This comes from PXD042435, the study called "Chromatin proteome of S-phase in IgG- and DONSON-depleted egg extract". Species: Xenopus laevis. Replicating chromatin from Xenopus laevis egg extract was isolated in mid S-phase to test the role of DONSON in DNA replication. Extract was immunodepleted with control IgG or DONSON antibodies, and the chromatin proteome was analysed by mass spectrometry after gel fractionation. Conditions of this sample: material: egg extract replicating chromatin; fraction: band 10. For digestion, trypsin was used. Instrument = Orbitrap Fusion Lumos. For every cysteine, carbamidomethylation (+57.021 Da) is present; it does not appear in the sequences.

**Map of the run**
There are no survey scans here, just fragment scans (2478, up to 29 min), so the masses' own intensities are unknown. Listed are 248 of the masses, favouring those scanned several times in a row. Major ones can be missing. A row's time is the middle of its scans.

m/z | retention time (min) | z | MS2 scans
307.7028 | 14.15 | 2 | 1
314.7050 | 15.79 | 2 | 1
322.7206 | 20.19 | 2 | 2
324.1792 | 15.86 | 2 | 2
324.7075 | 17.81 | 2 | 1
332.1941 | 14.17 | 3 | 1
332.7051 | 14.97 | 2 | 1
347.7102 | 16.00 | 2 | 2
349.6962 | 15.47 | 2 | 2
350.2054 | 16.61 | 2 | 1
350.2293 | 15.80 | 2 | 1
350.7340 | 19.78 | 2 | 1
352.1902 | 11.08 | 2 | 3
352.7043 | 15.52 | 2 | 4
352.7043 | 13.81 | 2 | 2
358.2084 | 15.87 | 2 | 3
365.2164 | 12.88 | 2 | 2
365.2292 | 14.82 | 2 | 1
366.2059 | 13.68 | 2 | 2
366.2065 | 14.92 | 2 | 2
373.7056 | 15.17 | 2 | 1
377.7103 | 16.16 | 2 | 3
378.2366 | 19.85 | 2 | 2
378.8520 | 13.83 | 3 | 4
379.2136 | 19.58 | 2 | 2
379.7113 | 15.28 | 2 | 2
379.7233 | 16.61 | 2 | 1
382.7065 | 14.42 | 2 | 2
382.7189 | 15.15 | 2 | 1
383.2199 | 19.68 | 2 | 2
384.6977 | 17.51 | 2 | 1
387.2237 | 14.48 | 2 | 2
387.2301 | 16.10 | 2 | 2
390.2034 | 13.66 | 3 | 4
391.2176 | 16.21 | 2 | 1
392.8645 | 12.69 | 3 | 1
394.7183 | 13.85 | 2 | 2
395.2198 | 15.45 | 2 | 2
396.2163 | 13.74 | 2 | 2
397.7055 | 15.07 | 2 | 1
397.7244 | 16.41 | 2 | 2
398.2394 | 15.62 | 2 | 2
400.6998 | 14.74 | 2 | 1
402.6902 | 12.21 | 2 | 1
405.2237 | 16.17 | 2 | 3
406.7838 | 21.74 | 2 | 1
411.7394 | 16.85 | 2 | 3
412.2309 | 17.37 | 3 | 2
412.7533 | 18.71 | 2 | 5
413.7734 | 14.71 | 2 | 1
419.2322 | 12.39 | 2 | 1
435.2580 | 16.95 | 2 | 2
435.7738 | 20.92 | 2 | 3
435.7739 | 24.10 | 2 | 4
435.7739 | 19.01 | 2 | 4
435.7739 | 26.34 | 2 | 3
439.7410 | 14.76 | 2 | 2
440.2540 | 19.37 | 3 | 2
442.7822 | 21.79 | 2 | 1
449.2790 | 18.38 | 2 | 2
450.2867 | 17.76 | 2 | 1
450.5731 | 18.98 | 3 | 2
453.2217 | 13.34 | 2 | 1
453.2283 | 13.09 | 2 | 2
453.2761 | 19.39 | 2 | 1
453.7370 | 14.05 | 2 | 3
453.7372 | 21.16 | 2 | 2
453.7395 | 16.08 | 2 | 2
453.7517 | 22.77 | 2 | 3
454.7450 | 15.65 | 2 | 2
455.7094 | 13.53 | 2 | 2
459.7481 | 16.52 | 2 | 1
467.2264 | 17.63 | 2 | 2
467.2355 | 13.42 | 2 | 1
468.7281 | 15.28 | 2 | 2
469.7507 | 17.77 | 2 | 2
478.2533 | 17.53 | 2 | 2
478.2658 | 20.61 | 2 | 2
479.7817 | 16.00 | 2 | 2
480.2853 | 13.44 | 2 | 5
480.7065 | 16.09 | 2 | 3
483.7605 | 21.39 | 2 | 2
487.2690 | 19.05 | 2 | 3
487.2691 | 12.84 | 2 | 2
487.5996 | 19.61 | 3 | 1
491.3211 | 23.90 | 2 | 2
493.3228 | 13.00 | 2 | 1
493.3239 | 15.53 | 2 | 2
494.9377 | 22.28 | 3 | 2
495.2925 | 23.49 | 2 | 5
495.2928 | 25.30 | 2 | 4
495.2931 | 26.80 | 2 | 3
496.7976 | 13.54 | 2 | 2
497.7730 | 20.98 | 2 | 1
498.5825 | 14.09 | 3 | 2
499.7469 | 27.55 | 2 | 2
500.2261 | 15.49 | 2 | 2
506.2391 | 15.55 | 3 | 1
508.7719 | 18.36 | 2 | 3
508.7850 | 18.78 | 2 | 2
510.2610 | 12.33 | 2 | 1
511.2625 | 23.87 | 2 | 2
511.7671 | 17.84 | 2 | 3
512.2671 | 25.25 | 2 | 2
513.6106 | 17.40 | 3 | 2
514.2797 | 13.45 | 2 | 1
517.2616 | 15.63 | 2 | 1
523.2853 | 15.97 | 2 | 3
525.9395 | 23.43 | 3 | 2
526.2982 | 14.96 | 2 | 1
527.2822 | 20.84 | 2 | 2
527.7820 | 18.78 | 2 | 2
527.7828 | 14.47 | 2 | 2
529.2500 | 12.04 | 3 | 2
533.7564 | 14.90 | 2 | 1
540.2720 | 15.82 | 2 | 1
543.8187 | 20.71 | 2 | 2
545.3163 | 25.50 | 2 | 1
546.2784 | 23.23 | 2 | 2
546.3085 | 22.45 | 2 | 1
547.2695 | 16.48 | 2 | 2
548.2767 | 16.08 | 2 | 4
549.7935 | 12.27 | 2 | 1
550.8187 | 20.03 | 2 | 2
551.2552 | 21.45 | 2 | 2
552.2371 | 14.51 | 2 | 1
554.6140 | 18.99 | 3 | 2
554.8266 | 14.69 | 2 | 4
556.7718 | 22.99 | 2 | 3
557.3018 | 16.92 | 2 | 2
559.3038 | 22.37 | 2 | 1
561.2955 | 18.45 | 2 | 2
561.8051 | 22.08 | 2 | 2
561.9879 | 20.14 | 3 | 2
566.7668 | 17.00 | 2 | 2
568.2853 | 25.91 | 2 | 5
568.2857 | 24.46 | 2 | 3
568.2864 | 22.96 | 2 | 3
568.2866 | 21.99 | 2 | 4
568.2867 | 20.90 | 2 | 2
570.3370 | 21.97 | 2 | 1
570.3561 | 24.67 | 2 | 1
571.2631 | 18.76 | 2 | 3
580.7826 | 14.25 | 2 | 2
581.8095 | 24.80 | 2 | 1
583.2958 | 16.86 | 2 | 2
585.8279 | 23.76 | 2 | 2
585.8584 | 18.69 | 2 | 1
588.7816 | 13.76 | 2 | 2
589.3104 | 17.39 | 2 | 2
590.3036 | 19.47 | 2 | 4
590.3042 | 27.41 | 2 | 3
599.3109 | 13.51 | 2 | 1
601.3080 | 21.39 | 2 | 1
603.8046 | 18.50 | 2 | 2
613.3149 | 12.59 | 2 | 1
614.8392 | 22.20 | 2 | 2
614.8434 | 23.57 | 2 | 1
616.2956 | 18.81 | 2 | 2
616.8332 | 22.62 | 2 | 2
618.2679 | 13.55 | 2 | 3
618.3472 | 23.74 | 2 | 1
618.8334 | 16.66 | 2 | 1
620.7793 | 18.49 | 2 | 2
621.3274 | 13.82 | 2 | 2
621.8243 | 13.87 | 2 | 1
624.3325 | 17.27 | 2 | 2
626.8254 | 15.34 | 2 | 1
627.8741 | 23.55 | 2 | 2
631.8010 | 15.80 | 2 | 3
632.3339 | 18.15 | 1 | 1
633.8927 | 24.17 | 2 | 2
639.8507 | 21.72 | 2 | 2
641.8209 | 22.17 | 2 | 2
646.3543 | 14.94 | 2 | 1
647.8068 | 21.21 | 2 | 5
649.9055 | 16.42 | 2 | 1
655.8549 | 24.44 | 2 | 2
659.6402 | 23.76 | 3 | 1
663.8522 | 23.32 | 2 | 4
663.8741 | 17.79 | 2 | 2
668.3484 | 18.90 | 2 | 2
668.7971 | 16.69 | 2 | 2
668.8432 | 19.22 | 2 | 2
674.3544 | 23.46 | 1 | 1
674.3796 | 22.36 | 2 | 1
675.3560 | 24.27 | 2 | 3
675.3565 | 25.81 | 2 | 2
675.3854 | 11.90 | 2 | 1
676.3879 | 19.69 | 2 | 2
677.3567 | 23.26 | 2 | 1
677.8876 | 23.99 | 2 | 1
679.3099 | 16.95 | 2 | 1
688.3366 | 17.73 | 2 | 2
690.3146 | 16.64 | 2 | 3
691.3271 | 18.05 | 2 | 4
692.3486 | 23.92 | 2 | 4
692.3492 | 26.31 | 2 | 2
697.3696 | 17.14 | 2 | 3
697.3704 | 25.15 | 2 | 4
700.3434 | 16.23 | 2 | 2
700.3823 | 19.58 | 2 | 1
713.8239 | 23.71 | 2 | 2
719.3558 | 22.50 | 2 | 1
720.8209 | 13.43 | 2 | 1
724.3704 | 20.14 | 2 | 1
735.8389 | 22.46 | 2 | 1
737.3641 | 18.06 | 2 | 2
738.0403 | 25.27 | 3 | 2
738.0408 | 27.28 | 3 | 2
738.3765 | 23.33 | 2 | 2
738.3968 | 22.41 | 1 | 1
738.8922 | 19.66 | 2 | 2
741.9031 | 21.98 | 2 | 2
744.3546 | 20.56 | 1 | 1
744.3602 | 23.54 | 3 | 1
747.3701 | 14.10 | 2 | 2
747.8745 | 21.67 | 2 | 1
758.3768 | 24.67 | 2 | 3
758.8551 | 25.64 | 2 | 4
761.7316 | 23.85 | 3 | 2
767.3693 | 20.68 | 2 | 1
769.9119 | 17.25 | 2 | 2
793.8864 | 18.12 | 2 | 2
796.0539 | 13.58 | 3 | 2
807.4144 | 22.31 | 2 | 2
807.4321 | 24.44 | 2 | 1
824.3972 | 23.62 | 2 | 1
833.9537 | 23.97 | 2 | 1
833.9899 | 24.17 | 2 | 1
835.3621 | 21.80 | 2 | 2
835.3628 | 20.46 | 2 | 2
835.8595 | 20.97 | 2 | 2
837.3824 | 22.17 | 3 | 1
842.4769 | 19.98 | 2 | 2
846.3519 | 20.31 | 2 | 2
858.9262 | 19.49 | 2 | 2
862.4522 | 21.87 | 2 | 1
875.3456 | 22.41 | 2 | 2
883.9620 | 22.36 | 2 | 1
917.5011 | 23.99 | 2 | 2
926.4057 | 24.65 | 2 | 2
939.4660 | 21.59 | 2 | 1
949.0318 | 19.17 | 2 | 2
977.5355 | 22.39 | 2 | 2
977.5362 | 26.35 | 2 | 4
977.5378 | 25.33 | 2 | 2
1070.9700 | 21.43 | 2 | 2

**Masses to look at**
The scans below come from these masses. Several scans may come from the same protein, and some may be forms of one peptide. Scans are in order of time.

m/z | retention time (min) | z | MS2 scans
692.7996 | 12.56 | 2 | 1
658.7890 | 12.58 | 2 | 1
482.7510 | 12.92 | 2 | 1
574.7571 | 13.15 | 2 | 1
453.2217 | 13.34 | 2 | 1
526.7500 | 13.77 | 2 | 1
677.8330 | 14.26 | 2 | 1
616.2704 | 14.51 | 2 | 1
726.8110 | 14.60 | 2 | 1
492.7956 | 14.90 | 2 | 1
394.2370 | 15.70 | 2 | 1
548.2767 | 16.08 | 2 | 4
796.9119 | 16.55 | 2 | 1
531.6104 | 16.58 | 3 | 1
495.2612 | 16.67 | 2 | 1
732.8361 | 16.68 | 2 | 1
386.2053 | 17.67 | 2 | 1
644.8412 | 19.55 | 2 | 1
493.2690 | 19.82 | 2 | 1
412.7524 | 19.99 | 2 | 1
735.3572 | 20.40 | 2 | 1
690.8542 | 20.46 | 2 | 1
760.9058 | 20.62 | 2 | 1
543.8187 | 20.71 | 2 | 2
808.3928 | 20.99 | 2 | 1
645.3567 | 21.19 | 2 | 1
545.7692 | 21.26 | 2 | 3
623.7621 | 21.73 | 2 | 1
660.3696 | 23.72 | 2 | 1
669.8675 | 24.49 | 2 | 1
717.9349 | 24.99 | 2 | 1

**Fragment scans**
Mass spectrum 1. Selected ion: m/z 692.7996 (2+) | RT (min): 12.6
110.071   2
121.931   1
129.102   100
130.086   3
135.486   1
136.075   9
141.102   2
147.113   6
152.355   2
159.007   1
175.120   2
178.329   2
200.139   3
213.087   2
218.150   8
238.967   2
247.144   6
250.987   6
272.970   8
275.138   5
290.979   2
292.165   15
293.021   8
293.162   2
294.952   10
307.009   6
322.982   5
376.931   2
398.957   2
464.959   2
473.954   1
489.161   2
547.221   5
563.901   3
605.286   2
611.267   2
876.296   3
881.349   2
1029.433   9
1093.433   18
Peak identities: y1-H2O+ = 129.102, y1-NH3+ = 130.086, Y immonium = 136.075, y1+ = 147.113, y2-H2O+ = 200.139, y2+ = 218.150, b2-NH3+ = 275.138, b2+ = 292.165, int. PDM(+15.99)E = 489.161, y9++ = 547.221, y10++ = 611.267, y7+ = 881.349, y9-CH4SO+ = 1029.433, y9+ = 1093.433
Putative peptide: YKPDM(+15.99)EEEEAK
Estimated confidence: 0.99
Source protein: Proteasome subunit beta (psmb7.S, Q68EX4)

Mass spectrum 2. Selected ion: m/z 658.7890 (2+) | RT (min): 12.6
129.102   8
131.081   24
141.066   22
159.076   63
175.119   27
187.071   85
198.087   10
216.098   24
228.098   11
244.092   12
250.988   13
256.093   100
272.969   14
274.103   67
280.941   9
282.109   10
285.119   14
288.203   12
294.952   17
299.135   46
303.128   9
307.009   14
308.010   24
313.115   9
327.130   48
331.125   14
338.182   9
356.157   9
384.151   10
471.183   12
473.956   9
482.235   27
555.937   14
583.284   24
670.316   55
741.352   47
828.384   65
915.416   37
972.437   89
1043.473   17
Peak identities: a2+ = 159.076, y1+ = 175.119, b2+ = 187.071, int. SAG-H2O = 198.087, int. SAG = 216.098, b3-H2O+ = 256.093, b3+ = 274.103, int. SAGS = 303.128, b4-H2O+ = 327.130, int. DSAG = 331.125, y2+ = 338.182, b5-H2O+ = 384.151, b6-H2O+ = 471.183, y4+ = 482.235, y5+ = 583.284, y6+ = 670.316, y7+ = 741.352, y8+ = 828.384, y9+ = 915.416, y10+ = 972.437, y11+ = 1043.473
Putative peptide: ADSAGSSASTGSYR
Estimated confidence: 0.99
Source protein: PCNA-associated factor (pclaf.L, A0A1L8H048)

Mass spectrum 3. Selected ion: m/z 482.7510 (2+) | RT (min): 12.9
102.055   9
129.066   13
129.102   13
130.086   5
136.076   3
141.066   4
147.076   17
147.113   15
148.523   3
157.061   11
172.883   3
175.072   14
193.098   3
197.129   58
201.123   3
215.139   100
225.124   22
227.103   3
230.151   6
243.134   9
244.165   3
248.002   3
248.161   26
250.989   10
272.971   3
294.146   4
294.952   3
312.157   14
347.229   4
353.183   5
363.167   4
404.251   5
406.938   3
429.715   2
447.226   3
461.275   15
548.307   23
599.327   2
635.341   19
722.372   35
Peak identities: a1+ = 102.055, y1-H2O+ = 129.102, y1-NH3+ = 130.086, int. SS-CO = 147.076, y1+ = 147.113, int. SS-H2O = 157.061, int. SS = 175.072, int. LS = 201.123, a2+ = 215.139, b2-H2O+ = 225.124, y2-H2O+ = 230.151, b2+ = 243.134, y2+ = 248.161, b3-H2O+ = 312.157, y3+ = 347.229, y4+ = 404.251, y5+ = 461.275, y6+ = 548.307, y7+ = 635.341, y8+ = 722.372
Putative peptide: ELSSSGGVTK
Estimated confidence: 0.99
Source protein: Nucleoporin SEH1-A (seh1l-a, Q4FZW5) (or a close relative)

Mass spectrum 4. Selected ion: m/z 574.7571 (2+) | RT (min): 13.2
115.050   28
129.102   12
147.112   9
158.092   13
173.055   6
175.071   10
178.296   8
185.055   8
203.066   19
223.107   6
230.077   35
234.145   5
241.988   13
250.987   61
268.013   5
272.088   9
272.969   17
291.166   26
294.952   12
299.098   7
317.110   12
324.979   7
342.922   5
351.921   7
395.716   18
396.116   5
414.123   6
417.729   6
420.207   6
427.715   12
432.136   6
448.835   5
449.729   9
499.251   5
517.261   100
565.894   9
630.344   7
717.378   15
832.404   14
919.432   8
Peak identities: b2+ = 115.050, y1-H2O+ = 129.102, y1+ = 147.112, int. GD = 173.055, int. DS-CO = 175.071, int. DS-H2O = 185.055, int. DS = 203.066, b3+ = 230.077, y2+ = 234.145, y3+ = 291.166, b4-H2O+ = 299.098, b4+ = 317.110, b5-H2O+ = 414.123, y4+ = 420.207, b5+ = 432.136, y5-H2O+ = 499.251, y5+ = 517.261, y6+ = 630.344, y7+ = 717.378, y8+ = 832.404, y9+ = 919.432
Putative peptide: GGDSDSIPEGSK
Estimated confidence: 0.99
Source protein: DNA replication complex GINS protein PSF3 (gins3, Q7ZT01)

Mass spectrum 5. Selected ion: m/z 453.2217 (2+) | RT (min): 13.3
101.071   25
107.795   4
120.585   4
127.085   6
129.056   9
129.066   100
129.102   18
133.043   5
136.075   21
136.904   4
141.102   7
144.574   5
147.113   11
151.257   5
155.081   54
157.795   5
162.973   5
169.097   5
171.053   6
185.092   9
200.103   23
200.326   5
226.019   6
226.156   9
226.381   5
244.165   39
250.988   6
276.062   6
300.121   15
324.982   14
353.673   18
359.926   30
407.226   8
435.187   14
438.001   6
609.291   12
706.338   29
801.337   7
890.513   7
Peak identities: a2+ = 101.071, b2+ = 129.066, y1-H2O+ = 129.102, Y immonium = 136.075, int. AP-CO = 141.102, y1+ = 147.113, int. AP = 169.097, int. PS = 185.092, b3+ = 200.103, y2-H2O+ = 226.156, y2+ = 244.165, int. PSD = 300.121, y6++ = 353.673, y3+ = 407.226, y5+ = 609.291, y6+ = 706.338
Putative peptide: GAAPSDYPK
Estimated confidence: 0.99
Source protein: Transcription factor A, mitochondrial (tfam.L, Q91634)

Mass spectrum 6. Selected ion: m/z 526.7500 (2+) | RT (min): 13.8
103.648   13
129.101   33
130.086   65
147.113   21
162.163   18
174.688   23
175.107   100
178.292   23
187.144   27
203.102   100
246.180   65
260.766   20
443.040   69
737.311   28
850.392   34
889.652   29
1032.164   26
Peak identities: y1-H2O+ = 129.101, y1-NH3+ = 130.086, y1+ = 147.113, a2+ = 175.107, b2+ = 203.102, y2+ = 246.180, y6+ = 737.311, y7+ = 850.392
Putative peptide: TTINM(+15.99)DDVK
Estimated confidence: 0.99
Source protein: Centromere protein S (cenps, Q6NRI8)

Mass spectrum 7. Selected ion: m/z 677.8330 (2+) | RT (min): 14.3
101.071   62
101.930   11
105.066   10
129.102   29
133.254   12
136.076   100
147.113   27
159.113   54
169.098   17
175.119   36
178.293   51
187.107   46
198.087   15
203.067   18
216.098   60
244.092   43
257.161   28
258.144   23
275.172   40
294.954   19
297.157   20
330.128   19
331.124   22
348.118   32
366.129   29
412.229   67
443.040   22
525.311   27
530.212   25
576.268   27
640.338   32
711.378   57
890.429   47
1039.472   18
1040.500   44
Peak identities: Q immonium = 101.071, y1-H2O+ = 129.102, y1+ = 147.113, a2+ = 159.113, b2-H2O+ = 169.098, b2+ = 187.107, int. SQ-H2O = 198.087, int. SQ = 216.098, int. QD = 244.092, y2-H2O+ = 257.161, y2-NH3+ = 258.144, y2+ = 275.172, b3-H2O+ = 297.157, int. DDV = 330.128, int. SQD = 331.124, y3+ = 412.229, y4+ = 525.311, y10-NH3++ = 576.268, y5+ = 640.338, y6+ = 711.378, y9+ = 1040.500
Putative peptide: VSQDDVADLHQK
Estimated confidence: 0.99
Source protein: a variant or close relative of Proteasome subunit beta (psmb5.L, A0A1L8HYU0)

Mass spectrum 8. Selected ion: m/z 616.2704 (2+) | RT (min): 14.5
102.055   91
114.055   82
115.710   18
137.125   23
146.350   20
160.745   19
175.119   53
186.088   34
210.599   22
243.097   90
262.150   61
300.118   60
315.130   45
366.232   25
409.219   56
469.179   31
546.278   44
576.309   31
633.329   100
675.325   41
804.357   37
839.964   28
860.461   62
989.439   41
Peak identities: E immonium = 102.055, b1+ = 114.055, y1+ = 175.119, int. GQ = 186.088, b2+ = 243.097, y2+ = 262.150, b3+ = 300.118, int. EGQ = 315.130, y3+ = 409.219, y4+ = 546.278, y5+ = 675.325, y6+ = 804.357, y8+ = 989.439
Putative peptide: (+42.01)-AEGQEEHFSR
Estimated confidence: 0.99
Source protein: Centromere protein S (cenps, Q6NRI8)

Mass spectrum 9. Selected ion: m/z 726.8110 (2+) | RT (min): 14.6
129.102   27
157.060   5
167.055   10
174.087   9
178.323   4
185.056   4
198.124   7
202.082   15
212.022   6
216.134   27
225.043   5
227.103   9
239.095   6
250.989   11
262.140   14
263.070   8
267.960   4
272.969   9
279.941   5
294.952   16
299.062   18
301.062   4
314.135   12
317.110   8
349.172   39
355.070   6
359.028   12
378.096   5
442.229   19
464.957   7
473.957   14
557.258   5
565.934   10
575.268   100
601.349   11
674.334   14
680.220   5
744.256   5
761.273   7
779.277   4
Peak identities: a2+ = 174.087, b2-NH3+ = 185.056, int. SK-H2O = 198.124, b2+ = 202.082, int. SK = 216.134, int. PE = 227.103, y2+ = 262.140, int. DM(+15.99) = 263.070, int. PES = 314.135, b3+ = 317.110, y3+ = 349.172, int. DM(+15.99)D = 378.096, int. PESK = 442.229, y5-H2O+ = 557.258, y5+ = 575.268, y6+ = 674.334, b6+ = 680.220, b7-H2O+ = 761.273
Putative peptide: NSDM(+15.99)DTVVPESKD
Estimated confidence: 0.99
Source protein: Centromere protein S (cenps, Q6NRI8)

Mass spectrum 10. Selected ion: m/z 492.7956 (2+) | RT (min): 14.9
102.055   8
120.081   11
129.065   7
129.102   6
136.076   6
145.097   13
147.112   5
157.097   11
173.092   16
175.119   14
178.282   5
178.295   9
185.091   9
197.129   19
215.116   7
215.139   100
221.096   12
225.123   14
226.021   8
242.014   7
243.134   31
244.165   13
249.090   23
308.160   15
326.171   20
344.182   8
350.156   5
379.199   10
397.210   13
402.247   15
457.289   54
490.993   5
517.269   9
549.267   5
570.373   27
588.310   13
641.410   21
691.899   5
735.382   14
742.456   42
Peak identities: a1+ = 102.055, y1-H2O+ = 129.102, int. TA-CO = 145.097, y1+ = 147.112, int. TA = 173.092, a2+ = 215.139, b2-H2O+ = 225.123, b2+ = 243.134, y2+ = 244.165, b3-H2O+ = 326.171, b3+ = 344.182, b4-H2O+ = 397.210, y4+ = 457.289, y5+ = 570.373, y6+ = 641.410, y7+ = 742.456
Putative peptide: ELTALGRPK
Estimated confidence: 0.99
Source protein: Transcription factor A, mitochondrial (tfam.L, Q91634)

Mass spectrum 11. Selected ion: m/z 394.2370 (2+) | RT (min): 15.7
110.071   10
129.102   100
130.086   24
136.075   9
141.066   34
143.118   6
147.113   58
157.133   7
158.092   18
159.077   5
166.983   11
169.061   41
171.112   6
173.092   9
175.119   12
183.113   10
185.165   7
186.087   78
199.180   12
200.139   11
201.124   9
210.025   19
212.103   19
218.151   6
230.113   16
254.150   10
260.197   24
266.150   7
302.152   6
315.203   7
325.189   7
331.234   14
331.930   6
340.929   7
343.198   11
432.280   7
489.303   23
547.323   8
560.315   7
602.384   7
Peak identities: y1-H2O+ = 129.102, y1-NH3+ = 130.086, int. AS-H2O = 141.066, y1+ = 147.113, a2+ = 158.092, int. AS = 159.077, b2-NH3+ = 169.061, b2+ = 186.087, y2-H2O+ = 200.139, y2-NH3+ = 201.124, y2+ = 218.151, y3+ = 331.234, int. ASLA = 343.198, y5+ = 489.303, y6+ = 602.384
Putative peptide: GQLASLAK
Estimated confidence: 0.80

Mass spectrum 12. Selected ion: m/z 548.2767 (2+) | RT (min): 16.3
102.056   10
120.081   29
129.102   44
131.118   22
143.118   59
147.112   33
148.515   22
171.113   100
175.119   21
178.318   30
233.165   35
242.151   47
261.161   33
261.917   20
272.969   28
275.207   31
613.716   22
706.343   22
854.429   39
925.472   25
Peak identities: nothing assigned
Putative peptide: no confident match

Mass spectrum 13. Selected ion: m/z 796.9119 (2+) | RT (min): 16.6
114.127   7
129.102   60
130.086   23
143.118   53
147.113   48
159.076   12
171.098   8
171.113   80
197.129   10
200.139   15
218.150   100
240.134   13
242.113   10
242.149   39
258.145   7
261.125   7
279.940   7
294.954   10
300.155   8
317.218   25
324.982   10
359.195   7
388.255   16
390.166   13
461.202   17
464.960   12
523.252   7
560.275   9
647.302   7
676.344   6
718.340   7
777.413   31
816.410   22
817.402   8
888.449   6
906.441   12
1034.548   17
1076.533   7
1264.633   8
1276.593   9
Peak identities: y1-H2O+ = 129.102, y1-NH3+ = 130.086, a2+ = 143.118, y1+ = 147.113, int. AS = 159.076, b2+ = 171.113, y2-H2O+ = 200.139, y2+ = 218.150, int. EK-H2O = 240.134, b3+ = 242.149, int. EK = 258.145, int. PY = 261.125, int. EAV = 300.155, y3+ = 317.218, int. TEK = 359.195, y4+ = 388.255, int. EPY = 390.166, int. PYEA = 461.202, int. PYEAV = 560.275, y12++ = 676.344, y7+ = 777.413, b8+ = 816.410, y8-H2O+ = 888.449, y9+ = 1034.548, b10+ = 1076.533, y11+ = 1264.633, b12+ = 1276.593
Putative peptide: GLASTEKEPYEAVAK
Estimated confidence: 0.99
Source protein: Transcription factor A, mitochondrial (tfam.L, Q91634)

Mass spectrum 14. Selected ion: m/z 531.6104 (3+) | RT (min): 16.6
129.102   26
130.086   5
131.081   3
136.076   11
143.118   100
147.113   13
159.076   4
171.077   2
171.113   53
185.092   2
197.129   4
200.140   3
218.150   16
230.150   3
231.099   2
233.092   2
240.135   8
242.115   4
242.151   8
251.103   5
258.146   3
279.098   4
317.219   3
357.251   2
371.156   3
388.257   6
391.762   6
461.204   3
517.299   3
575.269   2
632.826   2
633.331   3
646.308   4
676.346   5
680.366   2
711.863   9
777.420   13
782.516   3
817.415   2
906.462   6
The same neutral mass as scan 13, in a different charge state and at about the same time. Shared peaks include that scan's b2+, b3+, y1+, y2+, y3+, y4+, y7+ and y12++.
Peak identities: y1-H2O+ = 129.102, y1-NH3+ = 130.086, int. AS-CO = 131.081, Y immonium = 136.076, a2+ = 143.118, y1+ = 147.113, int. AS = 159.076, b2+ = 171.113, y2-H2O+ = 200.140, y2+ = 218.150, int. EK-CO = 230.150, int. TE = 231.099, int. EK-H2O = 240.135, b3+ = 242.151, int. EK = 258.146, y3+ = 317.219, y4+ = 388.257, int. PYEA = 461.204, y5+ = 517.299, y11++ = 632.826, y11++ 13C = 633.331, y12++ = 676.346, y6+ = 680.366, y13++ = 711.863, y7+ = 777.420, y8+ = 906.462
Putative peptide: GLASTEKEPYEAVAK
Estimated confidence: 0.99
Source protein: Transcription factor A, mitochondrial (tfam.L, Q91634)

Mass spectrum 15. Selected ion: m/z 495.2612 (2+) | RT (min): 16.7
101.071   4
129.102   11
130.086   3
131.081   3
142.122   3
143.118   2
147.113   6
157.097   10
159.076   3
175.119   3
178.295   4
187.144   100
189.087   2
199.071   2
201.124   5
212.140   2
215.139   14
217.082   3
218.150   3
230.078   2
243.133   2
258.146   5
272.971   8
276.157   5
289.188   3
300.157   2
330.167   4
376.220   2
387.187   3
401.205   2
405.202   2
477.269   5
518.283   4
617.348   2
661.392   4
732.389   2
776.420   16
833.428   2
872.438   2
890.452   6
Peak identities: a2+ = 129.102, y1-NH3+ = 130.086, y1+ = 147.113, b2+ = 157.097, b3+ = 258.146, y2+ = 276.157, y3-H2O+ = 387.187, y3+ = 405.202, y4+ = 518.283, y5+ = 617.348, y6+ = 732.389, y7+ = 833.428, y8-H2O+ = 872.438, y8+ = 890.452
Putative peptide: VGTDVLEEK
Estimated confidence: 0.99
Source protein: Elongation factor 1-beta (XELAEV_18044959mg, A0A974BZV8)

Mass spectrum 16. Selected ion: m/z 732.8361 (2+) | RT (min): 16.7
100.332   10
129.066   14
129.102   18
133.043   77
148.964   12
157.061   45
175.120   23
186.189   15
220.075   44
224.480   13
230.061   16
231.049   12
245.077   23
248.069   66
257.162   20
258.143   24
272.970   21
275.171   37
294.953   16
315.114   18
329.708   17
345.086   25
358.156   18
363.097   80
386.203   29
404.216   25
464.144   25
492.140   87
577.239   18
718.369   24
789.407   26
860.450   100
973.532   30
Peak identities: y1-H2O+ = 129.102, a1+ = 133.043, a2+ = 220.075, b2-H2O+ = 230.061, int. DE = 245.077, b2+ = 248.069, y2-H2O+ = 257.162, y2-NH3+ = 258.143, y2+ = 275.171, b3-H2O+ = 345.086, b3+ = 363.097, y3-H2O+ = 386.203, y3+ = 404.216, a4+ = 464.144, b4+ = 492.140, y6+ = 718.369, y7+ = 789.407, y8+ = 860.450, y9+ = 973.532
Putative peptide: CSDEIAANSLEQK
Estimated confidence: 0.99
Source protein: Centromere protein S (cenps, Q6NRI8)

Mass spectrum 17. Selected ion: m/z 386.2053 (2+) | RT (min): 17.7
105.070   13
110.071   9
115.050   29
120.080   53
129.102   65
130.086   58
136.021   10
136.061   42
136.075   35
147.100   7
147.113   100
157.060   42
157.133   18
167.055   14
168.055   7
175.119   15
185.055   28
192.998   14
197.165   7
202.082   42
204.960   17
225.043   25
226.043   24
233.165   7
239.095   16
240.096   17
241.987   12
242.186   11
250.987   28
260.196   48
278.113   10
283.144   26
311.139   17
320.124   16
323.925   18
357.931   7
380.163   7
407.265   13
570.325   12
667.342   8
Peak identities: nothing assigned
Putative peptide: not identified

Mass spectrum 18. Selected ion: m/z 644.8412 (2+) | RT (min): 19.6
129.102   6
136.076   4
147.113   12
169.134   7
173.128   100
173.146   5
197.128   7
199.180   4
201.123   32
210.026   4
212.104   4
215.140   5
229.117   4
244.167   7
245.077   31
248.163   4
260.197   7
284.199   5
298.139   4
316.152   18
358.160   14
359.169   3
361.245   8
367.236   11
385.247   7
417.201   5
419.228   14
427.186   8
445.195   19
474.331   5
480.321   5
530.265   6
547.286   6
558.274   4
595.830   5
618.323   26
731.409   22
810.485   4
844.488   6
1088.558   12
Peak identities: y1-H2O+ = 129.102, y1+ = 147.113, a2+ = 173.128, b2+ = 201.123, int. ID = 229.117, int. DE = 245.077, y2+ = 248.163, b3-H2O+ = 298.139, b3+ = 316.152, int. IDE = 358.160, a4+ = 417.201, y4+ = 419.228, b4-H2O+ = 427.186, b4+ = 445.195, y5-NH3+ = 530.265, y5+ = 547.286, b5+ = 558.274, y6+ = 618.323, y7+ = 731.409, y8+ = 844.488, y10+ = 1088.558
Putative peptide: SIDEIIAQGNTK
Estimated confidence: 0.99
Source protein: Large ribosomal subunit protein P2 (rplp2.L, Q0IHG1)

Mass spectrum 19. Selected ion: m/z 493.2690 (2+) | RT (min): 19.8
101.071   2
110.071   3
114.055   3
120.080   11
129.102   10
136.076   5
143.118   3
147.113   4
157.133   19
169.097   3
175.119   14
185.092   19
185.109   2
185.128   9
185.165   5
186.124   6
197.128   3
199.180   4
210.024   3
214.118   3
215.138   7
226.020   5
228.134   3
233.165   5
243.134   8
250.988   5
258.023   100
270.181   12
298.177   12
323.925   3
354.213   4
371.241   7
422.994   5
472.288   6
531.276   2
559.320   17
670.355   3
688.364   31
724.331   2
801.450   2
Peak identities: b1+ = 114.055, y1+ = 175.119, b2+ = 185.092, y4-NH3++ = 228.134, a3+ = 270.181, b3+ = 298.177, y3-NH3+ = 354.213, y3+ = 371.241, y4+ = 472.288, y5+ = 559.320, y6-H2O+ = 670.355, y6+ = 688.364, y7+ = 801.450
Putative peptide: (+42.01)-AAIESTPVR
Estimated confidence: 0.99
Source protein: LOC496036 protein (faap24.L, Q5PPZ3)

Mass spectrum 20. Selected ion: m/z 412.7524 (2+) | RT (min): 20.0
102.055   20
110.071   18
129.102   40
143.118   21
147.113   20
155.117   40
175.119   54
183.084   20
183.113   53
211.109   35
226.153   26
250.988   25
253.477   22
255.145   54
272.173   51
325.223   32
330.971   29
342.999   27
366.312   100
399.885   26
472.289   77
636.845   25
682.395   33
Peak identities: nothing assigned
Putative peptide: unknown

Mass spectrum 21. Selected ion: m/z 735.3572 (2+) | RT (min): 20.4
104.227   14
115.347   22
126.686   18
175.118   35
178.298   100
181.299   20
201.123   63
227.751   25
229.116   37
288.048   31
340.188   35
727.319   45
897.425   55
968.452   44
Peak identities: y1+ = 175.118, a2+ = 201.123, b2+ = 229.116, y5+ = 727.319, y7+ = 897.425, y8+ = 968.452
Putative peptide: DLTTAAAVTQCYR
Estimated confidence: 0.90
Source protein: 60S ribosomal protein L18a (XELAEV_18021206mg, A0A974HR59)

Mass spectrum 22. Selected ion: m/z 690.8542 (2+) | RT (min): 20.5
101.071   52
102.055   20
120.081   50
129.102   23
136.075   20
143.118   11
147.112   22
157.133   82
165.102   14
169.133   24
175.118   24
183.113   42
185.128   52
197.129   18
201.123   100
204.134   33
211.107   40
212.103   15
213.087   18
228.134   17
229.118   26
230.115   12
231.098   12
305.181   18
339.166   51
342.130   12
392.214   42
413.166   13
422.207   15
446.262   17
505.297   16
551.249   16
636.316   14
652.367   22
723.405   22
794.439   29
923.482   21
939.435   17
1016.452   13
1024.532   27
Peak identities: Q immonium = 101.071, a1+ = 102.055, F immonium = 120.081, y1-H2O+ = 129.102, y1+ = 147.112, a2+ = 201.123, b2-H2O+ = 211.107, int. QT-H2O = 212.103, int. TE-H2O = 213.087, int. VQ = 228.134, b2+ = 229.118, int. QT = 230.115, int. TE = 231.098, y3+ = 305.181, b3-H2O+ = 339.166, y4+ = 392.214, y5+ = 505.297, y6+ = 652.367, y7+ = 723.405, y8+ = 794.439, y9+ = 923.482, y10+ = 1024.532
Putative peptide: EVQTEAAFLSSAK
Estimated confidence: 0.99
Source protein: Uncharacterized protein LOC100137640 isoform X1 (cenpp.L, A0A8J1MT47)

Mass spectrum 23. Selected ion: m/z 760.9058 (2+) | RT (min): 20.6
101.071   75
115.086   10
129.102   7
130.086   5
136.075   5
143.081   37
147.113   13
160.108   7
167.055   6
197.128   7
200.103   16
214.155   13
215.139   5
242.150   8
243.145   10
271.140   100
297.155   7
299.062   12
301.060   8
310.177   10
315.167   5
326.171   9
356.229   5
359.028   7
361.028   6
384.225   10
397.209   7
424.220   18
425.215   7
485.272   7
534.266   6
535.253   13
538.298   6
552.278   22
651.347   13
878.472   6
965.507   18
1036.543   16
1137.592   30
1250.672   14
Peak identities: Q immonium = 101.071, a2+ = 115.086, y1-H2O+ = 129.102, y1-NH3+ = 130.086, Y immonium = 136.075, b2+ = 143.081, y1+ = 147.113, int. IT-H2O = 197.128, int. AQ = 200.103, int. QI-CO = 214.155, int. IT = 215.139, int. QI = 242.150, a3+ = 243.145, b3+ = 271.140, int. SNL-H2O = 297.155, y2+ = 310.177, int. SNL = 315.167, a4+ = 356.229, b4+ = 384.225, y3+ = 424.220, b5+ = 485.272, y4-H2O+ = 534.266, y4-NH3+ = 535.253, b6-H2O+ = 538.298, y4+ = 552.278, y5+ = 651.347, y7+ = 878.472, y8+ = 965.507, y9+ = 1036.543, y10+ = 1137.592, y11+ = 1250.672
Putative peptide: AAQITASNLVQNYK
Estimated confidence: 0.99
Source protein: DNA replication complex GINS protein PSF3 (gins3, Q7ZT01)

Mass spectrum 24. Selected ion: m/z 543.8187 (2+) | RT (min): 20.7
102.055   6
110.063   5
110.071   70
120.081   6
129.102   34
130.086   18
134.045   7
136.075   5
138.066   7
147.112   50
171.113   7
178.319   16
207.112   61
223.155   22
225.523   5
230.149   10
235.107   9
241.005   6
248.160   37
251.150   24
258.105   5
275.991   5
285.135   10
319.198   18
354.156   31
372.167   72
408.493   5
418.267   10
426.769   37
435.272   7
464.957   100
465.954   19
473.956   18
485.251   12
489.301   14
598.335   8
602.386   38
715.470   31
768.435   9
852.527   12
Peak identities: H immonium = 110.071, F immonium = 120.081, y1-H2O+ = 129.102, y1-NH3+ = 130.086, y1+ = 147.112, int. AV = 171.113, a2+ = 207.112, int. HI-CO = 223.155, y2-H2O+ = 230.149, b2+ = 235.107, y2+ = 248.160, int. HI = 251.150, int. FH = 285.135, y3+ = 319.198, b3-H2O+ = 354.156, b3+ = 372.167, y4+ = 418.267, y8++ = 426.769, int. HILA = 435.272, b4+ = 485.251, y5+ = 489.301, b5+ = 598.335, y6+ = 602.386, y7+ = 715.470, b7+ = 768.435, y8+ = 852.527
Putative peptide: SFHILAVATK
Estimated confidence: 0.99
Source protein: Nucleoporin SEH1-A (seh1l-a, Q4FZW5) (or a close relative)

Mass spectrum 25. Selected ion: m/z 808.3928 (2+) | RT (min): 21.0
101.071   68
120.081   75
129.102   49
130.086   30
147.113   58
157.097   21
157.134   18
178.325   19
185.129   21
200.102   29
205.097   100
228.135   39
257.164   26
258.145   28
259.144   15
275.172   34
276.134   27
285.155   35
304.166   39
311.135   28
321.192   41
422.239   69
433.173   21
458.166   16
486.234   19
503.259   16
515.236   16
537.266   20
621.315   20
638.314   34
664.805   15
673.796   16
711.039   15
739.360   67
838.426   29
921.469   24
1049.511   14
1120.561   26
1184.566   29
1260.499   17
Peak identities: Q immonium = 101.071, F immonium = 120.081, y1-H2O+ = 129.102, y1-NH3+ = 130.086, y1+ = 147.113, int. GV = 157.097, int. QA = 200.102, b2+ = 205.097, int. VQ = 228.135, y2-NH3+ = 258.145, y2+ = 275.172, int. FQ = 276.134, int. GVQ = 285.155, b3+ = 304.166, y3+ = 422.239, b5-NH3+ = 486.234, b5+ = 503.259, y4+ = 537.266, y5+ = 638.314, y6+ = 739.360, y7+ = 838.426, y8-CH4SO+ = 921.469, y10-CH4SO+ = 1120.561, y10+ = 1184.566
Putative peptide: FGVQAQM(+15.99)VTTDFQK
Estimated confidence: 0.99
Source protein: Proteasome subunit beta (psmb3.S, Q5PQ24)

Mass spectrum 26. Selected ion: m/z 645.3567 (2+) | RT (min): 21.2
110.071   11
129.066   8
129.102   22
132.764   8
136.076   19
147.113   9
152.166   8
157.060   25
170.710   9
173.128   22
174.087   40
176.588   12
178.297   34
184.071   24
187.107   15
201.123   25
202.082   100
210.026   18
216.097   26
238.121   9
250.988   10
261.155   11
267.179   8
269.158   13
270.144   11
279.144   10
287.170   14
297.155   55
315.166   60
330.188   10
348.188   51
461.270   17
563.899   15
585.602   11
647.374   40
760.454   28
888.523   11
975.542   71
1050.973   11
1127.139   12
Peak identities: y1-H2O+ = 129.102, y1+ = 147.113, int. SI-CO = 173.128, a2+ = 174.087, b2-H2O+ = 184.071, y2-NH3+ = 187.107, int. SI = 201.123, b2+ = 202.082, int. SQ = 216.097, y3+ = 261.155, a3+ = 287.170, b3-H2O+ = 297.155, b3+ = 315.166, y4+ = 348.188, y5+ = 461.270, y7+ = 647.374, y8+ = 760.454, y9+ = 888.523, y10+ = 975.542
Putative peptide: NSISQLSVLSGGK
Estimated confidence: 0.50
Alternatives: NSISQISVLSGGK (confidence 0.50)
I/L variants: identical fragment masses.
Source protein: Actin-related protein 2/3 complex subunit 1B-A (arpc1b-a, Q7ZXD5) (or a close relative)

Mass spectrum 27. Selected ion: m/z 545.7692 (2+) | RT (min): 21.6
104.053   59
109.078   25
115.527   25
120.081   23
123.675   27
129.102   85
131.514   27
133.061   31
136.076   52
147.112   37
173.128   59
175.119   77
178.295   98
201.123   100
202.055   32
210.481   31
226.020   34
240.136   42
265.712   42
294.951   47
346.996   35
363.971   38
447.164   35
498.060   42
Peak identities: nothing assigned
Putative peptide: no confident match

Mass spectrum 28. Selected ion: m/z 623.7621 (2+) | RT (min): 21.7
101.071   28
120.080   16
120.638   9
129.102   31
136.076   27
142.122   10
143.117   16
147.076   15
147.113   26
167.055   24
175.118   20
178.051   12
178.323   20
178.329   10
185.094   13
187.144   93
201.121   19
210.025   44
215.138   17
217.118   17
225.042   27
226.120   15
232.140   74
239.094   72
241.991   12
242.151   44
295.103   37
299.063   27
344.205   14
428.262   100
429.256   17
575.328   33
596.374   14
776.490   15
Peak identities: nothing assigned
Putative peptide: not identified

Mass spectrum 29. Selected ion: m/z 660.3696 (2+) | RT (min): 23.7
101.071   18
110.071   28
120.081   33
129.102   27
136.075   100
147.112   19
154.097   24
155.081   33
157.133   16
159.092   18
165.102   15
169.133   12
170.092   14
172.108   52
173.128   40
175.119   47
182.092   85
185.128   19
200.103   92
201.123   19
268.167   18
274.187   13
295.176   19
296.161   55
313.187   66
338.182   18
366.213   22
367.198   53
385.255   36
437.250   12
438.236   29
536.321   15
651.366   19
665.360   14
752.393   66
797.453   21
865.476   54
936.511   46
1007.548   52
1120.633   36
Peak identities: a1+ = 101.071, F immonium = 120.081, int. AI-CO = 157.133, a2+ = 172.108, int. IS-CO = 173.128, y1+ = 175.119, b2-H2O+ = 182.092, int. AI = 185.128, b2+ = 200.103, int. IS = 201.123, b3-H2O+ = 295.176, b3-NH3+ = 296.161, b3+ = 313.187, b4-H2O+ = 366.213, b4-NH3+ = 367.198, b5-H2O+ = 437.250, b5-NH3+ = 438.236, y4+ = 536.321, precursor-H2O++ = 651.366, y5+ = 665.360, y6+ = 752.393, y7+ = 865.476, y8+ = 936.511, y9+ = 1007.548, y10+ = 1120.633
Putative peptide: QAIAAISEITFR
Estimated confidence: 0.99
Source protein: Centromere protein S (cenps, Q6NRI8)

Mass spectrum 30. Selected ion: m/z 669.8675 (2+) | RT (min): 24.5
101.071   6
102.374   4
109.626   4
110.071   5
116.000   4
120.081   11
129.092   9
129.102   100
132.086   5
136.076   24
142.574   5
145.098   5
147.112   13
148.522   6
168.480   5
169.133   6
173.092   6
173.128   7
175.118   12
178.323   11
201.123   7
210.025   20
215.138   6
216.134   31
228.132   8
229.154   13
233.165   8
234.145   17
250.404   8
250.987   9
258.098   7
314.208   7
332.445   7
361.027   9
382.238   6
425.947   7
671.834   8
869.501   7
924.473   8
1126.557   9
Peak identities: nothing assigned
Putative peptide: not identified

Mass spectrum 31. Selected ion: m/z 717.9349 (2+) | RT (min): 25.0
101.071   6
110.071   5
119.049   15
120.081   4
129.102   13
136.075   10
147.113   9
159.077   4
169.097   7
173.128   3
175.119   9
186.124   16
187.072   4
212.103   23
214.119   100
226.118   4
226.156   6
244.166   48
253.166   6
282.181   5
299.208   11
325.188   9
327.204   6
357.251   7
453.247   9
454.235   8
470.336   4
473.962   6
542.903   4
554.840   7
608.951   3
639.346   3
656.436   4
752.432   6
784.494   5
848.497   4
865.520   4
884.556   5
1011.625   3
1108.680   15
Peak identities: Q immonium = 101.071, y1-H2O+ = 129.102, y1+ = 147.113, a3+ = 186.124, int. PN = 212.103, b3+ = 214.119, y2-H2O+ = 226.156, y2+ = 244.166, a4+ = 299.208, int. LPN = 325.188, b4+ = 327.204, y3+ = 357.251, int. PNIQ = 453.247, y4+ = 470.336, y10++ = 554.840, int. PNIQSV = 639.346, y6+ = 656.436, y7+ = 784.494, y9+ = 1011.625, y10+ = 1108.680
Putative peptide: GGVLPNIQSVLLPK
Estimated confidence: 0.99
Source protein: Histone H4 (LOC121402047, A0A8J1MPN6)

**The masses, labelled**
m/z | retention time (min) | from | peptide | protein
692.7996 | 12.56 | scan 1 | YKPDM(+15.99)EEEEAK | psmb7.S
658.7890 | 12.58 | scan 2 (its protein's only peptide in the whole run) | ADSAGSSASTGSYR | pclaf.L (rests on one peptide)
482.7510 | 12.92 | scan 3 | ELSSSGGVTK | seh1l-a (or a close relative)
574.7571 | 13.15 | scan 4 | GGDSDSIPEGSK | gins3
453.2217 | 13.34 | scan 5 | GAAPSDYPK | tfam.L
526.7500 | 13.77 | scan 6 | TTINM(+15.99)DDVK | cenps
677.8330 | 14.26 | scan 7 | VSQDDVADLHQK | a variant or close relative of psmb5.L
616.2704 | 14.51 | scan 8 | (+42.01)-AEGQEEHFSR | cenps
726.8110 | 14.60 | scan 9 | NSDM(+15.99)DTVVPESKD | cenps
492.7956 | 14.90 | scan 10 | ELTALGRPK | tfam.L
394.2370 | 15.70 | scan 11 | GQLASLAK (uncertain) | -
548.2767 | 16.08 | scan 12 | not assigned | -
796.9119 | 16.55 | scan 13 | GLASTEKEPYEAVAK | tfam.L
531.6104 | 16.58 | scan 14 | GLASTEKEPYEAVAK | tfam.L
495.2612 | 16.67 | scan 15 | VGTDVLEEK | Elongation factor 1-beta (A0A974BZV8)
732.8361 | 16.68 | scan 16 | CSDEIAANSLEQK | cenps
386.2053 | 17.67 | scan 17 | not assigned | -
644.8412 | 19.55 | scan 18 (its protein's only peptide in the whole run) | SIDEIIAQGNTK | rplp2.L (rests on one peptide)
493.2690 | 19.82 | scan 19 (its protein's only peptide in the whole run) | (+42.01)-AAIESTPVR | faap24.L (rests on one peptide)
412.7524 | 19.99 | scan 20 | not assigned | -
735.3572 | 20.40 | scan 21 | DLTTAAAVTQCYR | 60S ribosomal protein L18a (A0A974HR59)
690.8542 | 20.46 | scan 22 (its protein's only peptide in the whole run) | EVQTEAAFLSSAK | cenpp.L (rests on one peptide)
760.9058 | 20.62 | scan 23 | AAQITASNLVQNYK | gins3
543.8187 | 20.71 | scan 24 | SFHILAVATK | seh1l-a (or a close relative)
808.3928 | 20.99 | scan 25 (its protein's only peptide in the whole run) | FGVQAQM(+15.99)VTTDFQK | psmb3.S (rests on one peptide)
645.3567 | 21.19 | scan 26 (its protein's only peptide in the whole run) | NSISQLSVLSGGK (I or L uncertain) | arpc1b-a (or a close relative) (rests on one peptide)
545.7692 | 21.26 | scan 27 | not assigned | -
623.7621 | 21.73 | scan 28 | not assigned | -
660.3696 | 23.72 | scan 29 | QAIAAISEITFR | cenps
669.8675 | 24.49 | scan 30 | not assigned | -
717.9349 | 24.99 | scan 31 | GGVLPNIQSVLLPK | Histone H4 (A0A8J1MPN6)

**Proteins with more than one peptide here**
- Scans 3 and 24: 2 peptides of Nucleoporin SEH1-A (seh1l-a, Q4FZW5). These scans cover residues 234-243 and 256-265 of its 360 residues. Each could also come from a close relative.
- Scans 4 and 23: 2 peptides of DNA replication complex GINS protein PSF3 (gins3, Q7ZT01). These scans cover residues 48-59 and 188-201 of its 210 residues.
- Scans 5, 10, 13 and 14: 3 peptides of Transcription factor A, mitochondrial (tfam.L, Q91634). These scans cover residues 74-82, 121-135 and 179-187 of its 309 residues.
- Scans 6, 8, 9, 16 and 29: 5 peptides of Centromere protein S (cenps, Q6NRI8). These scans cover residues 2-11, 41-52, 71-79, 95-107 and 123-135 of its 135 residues.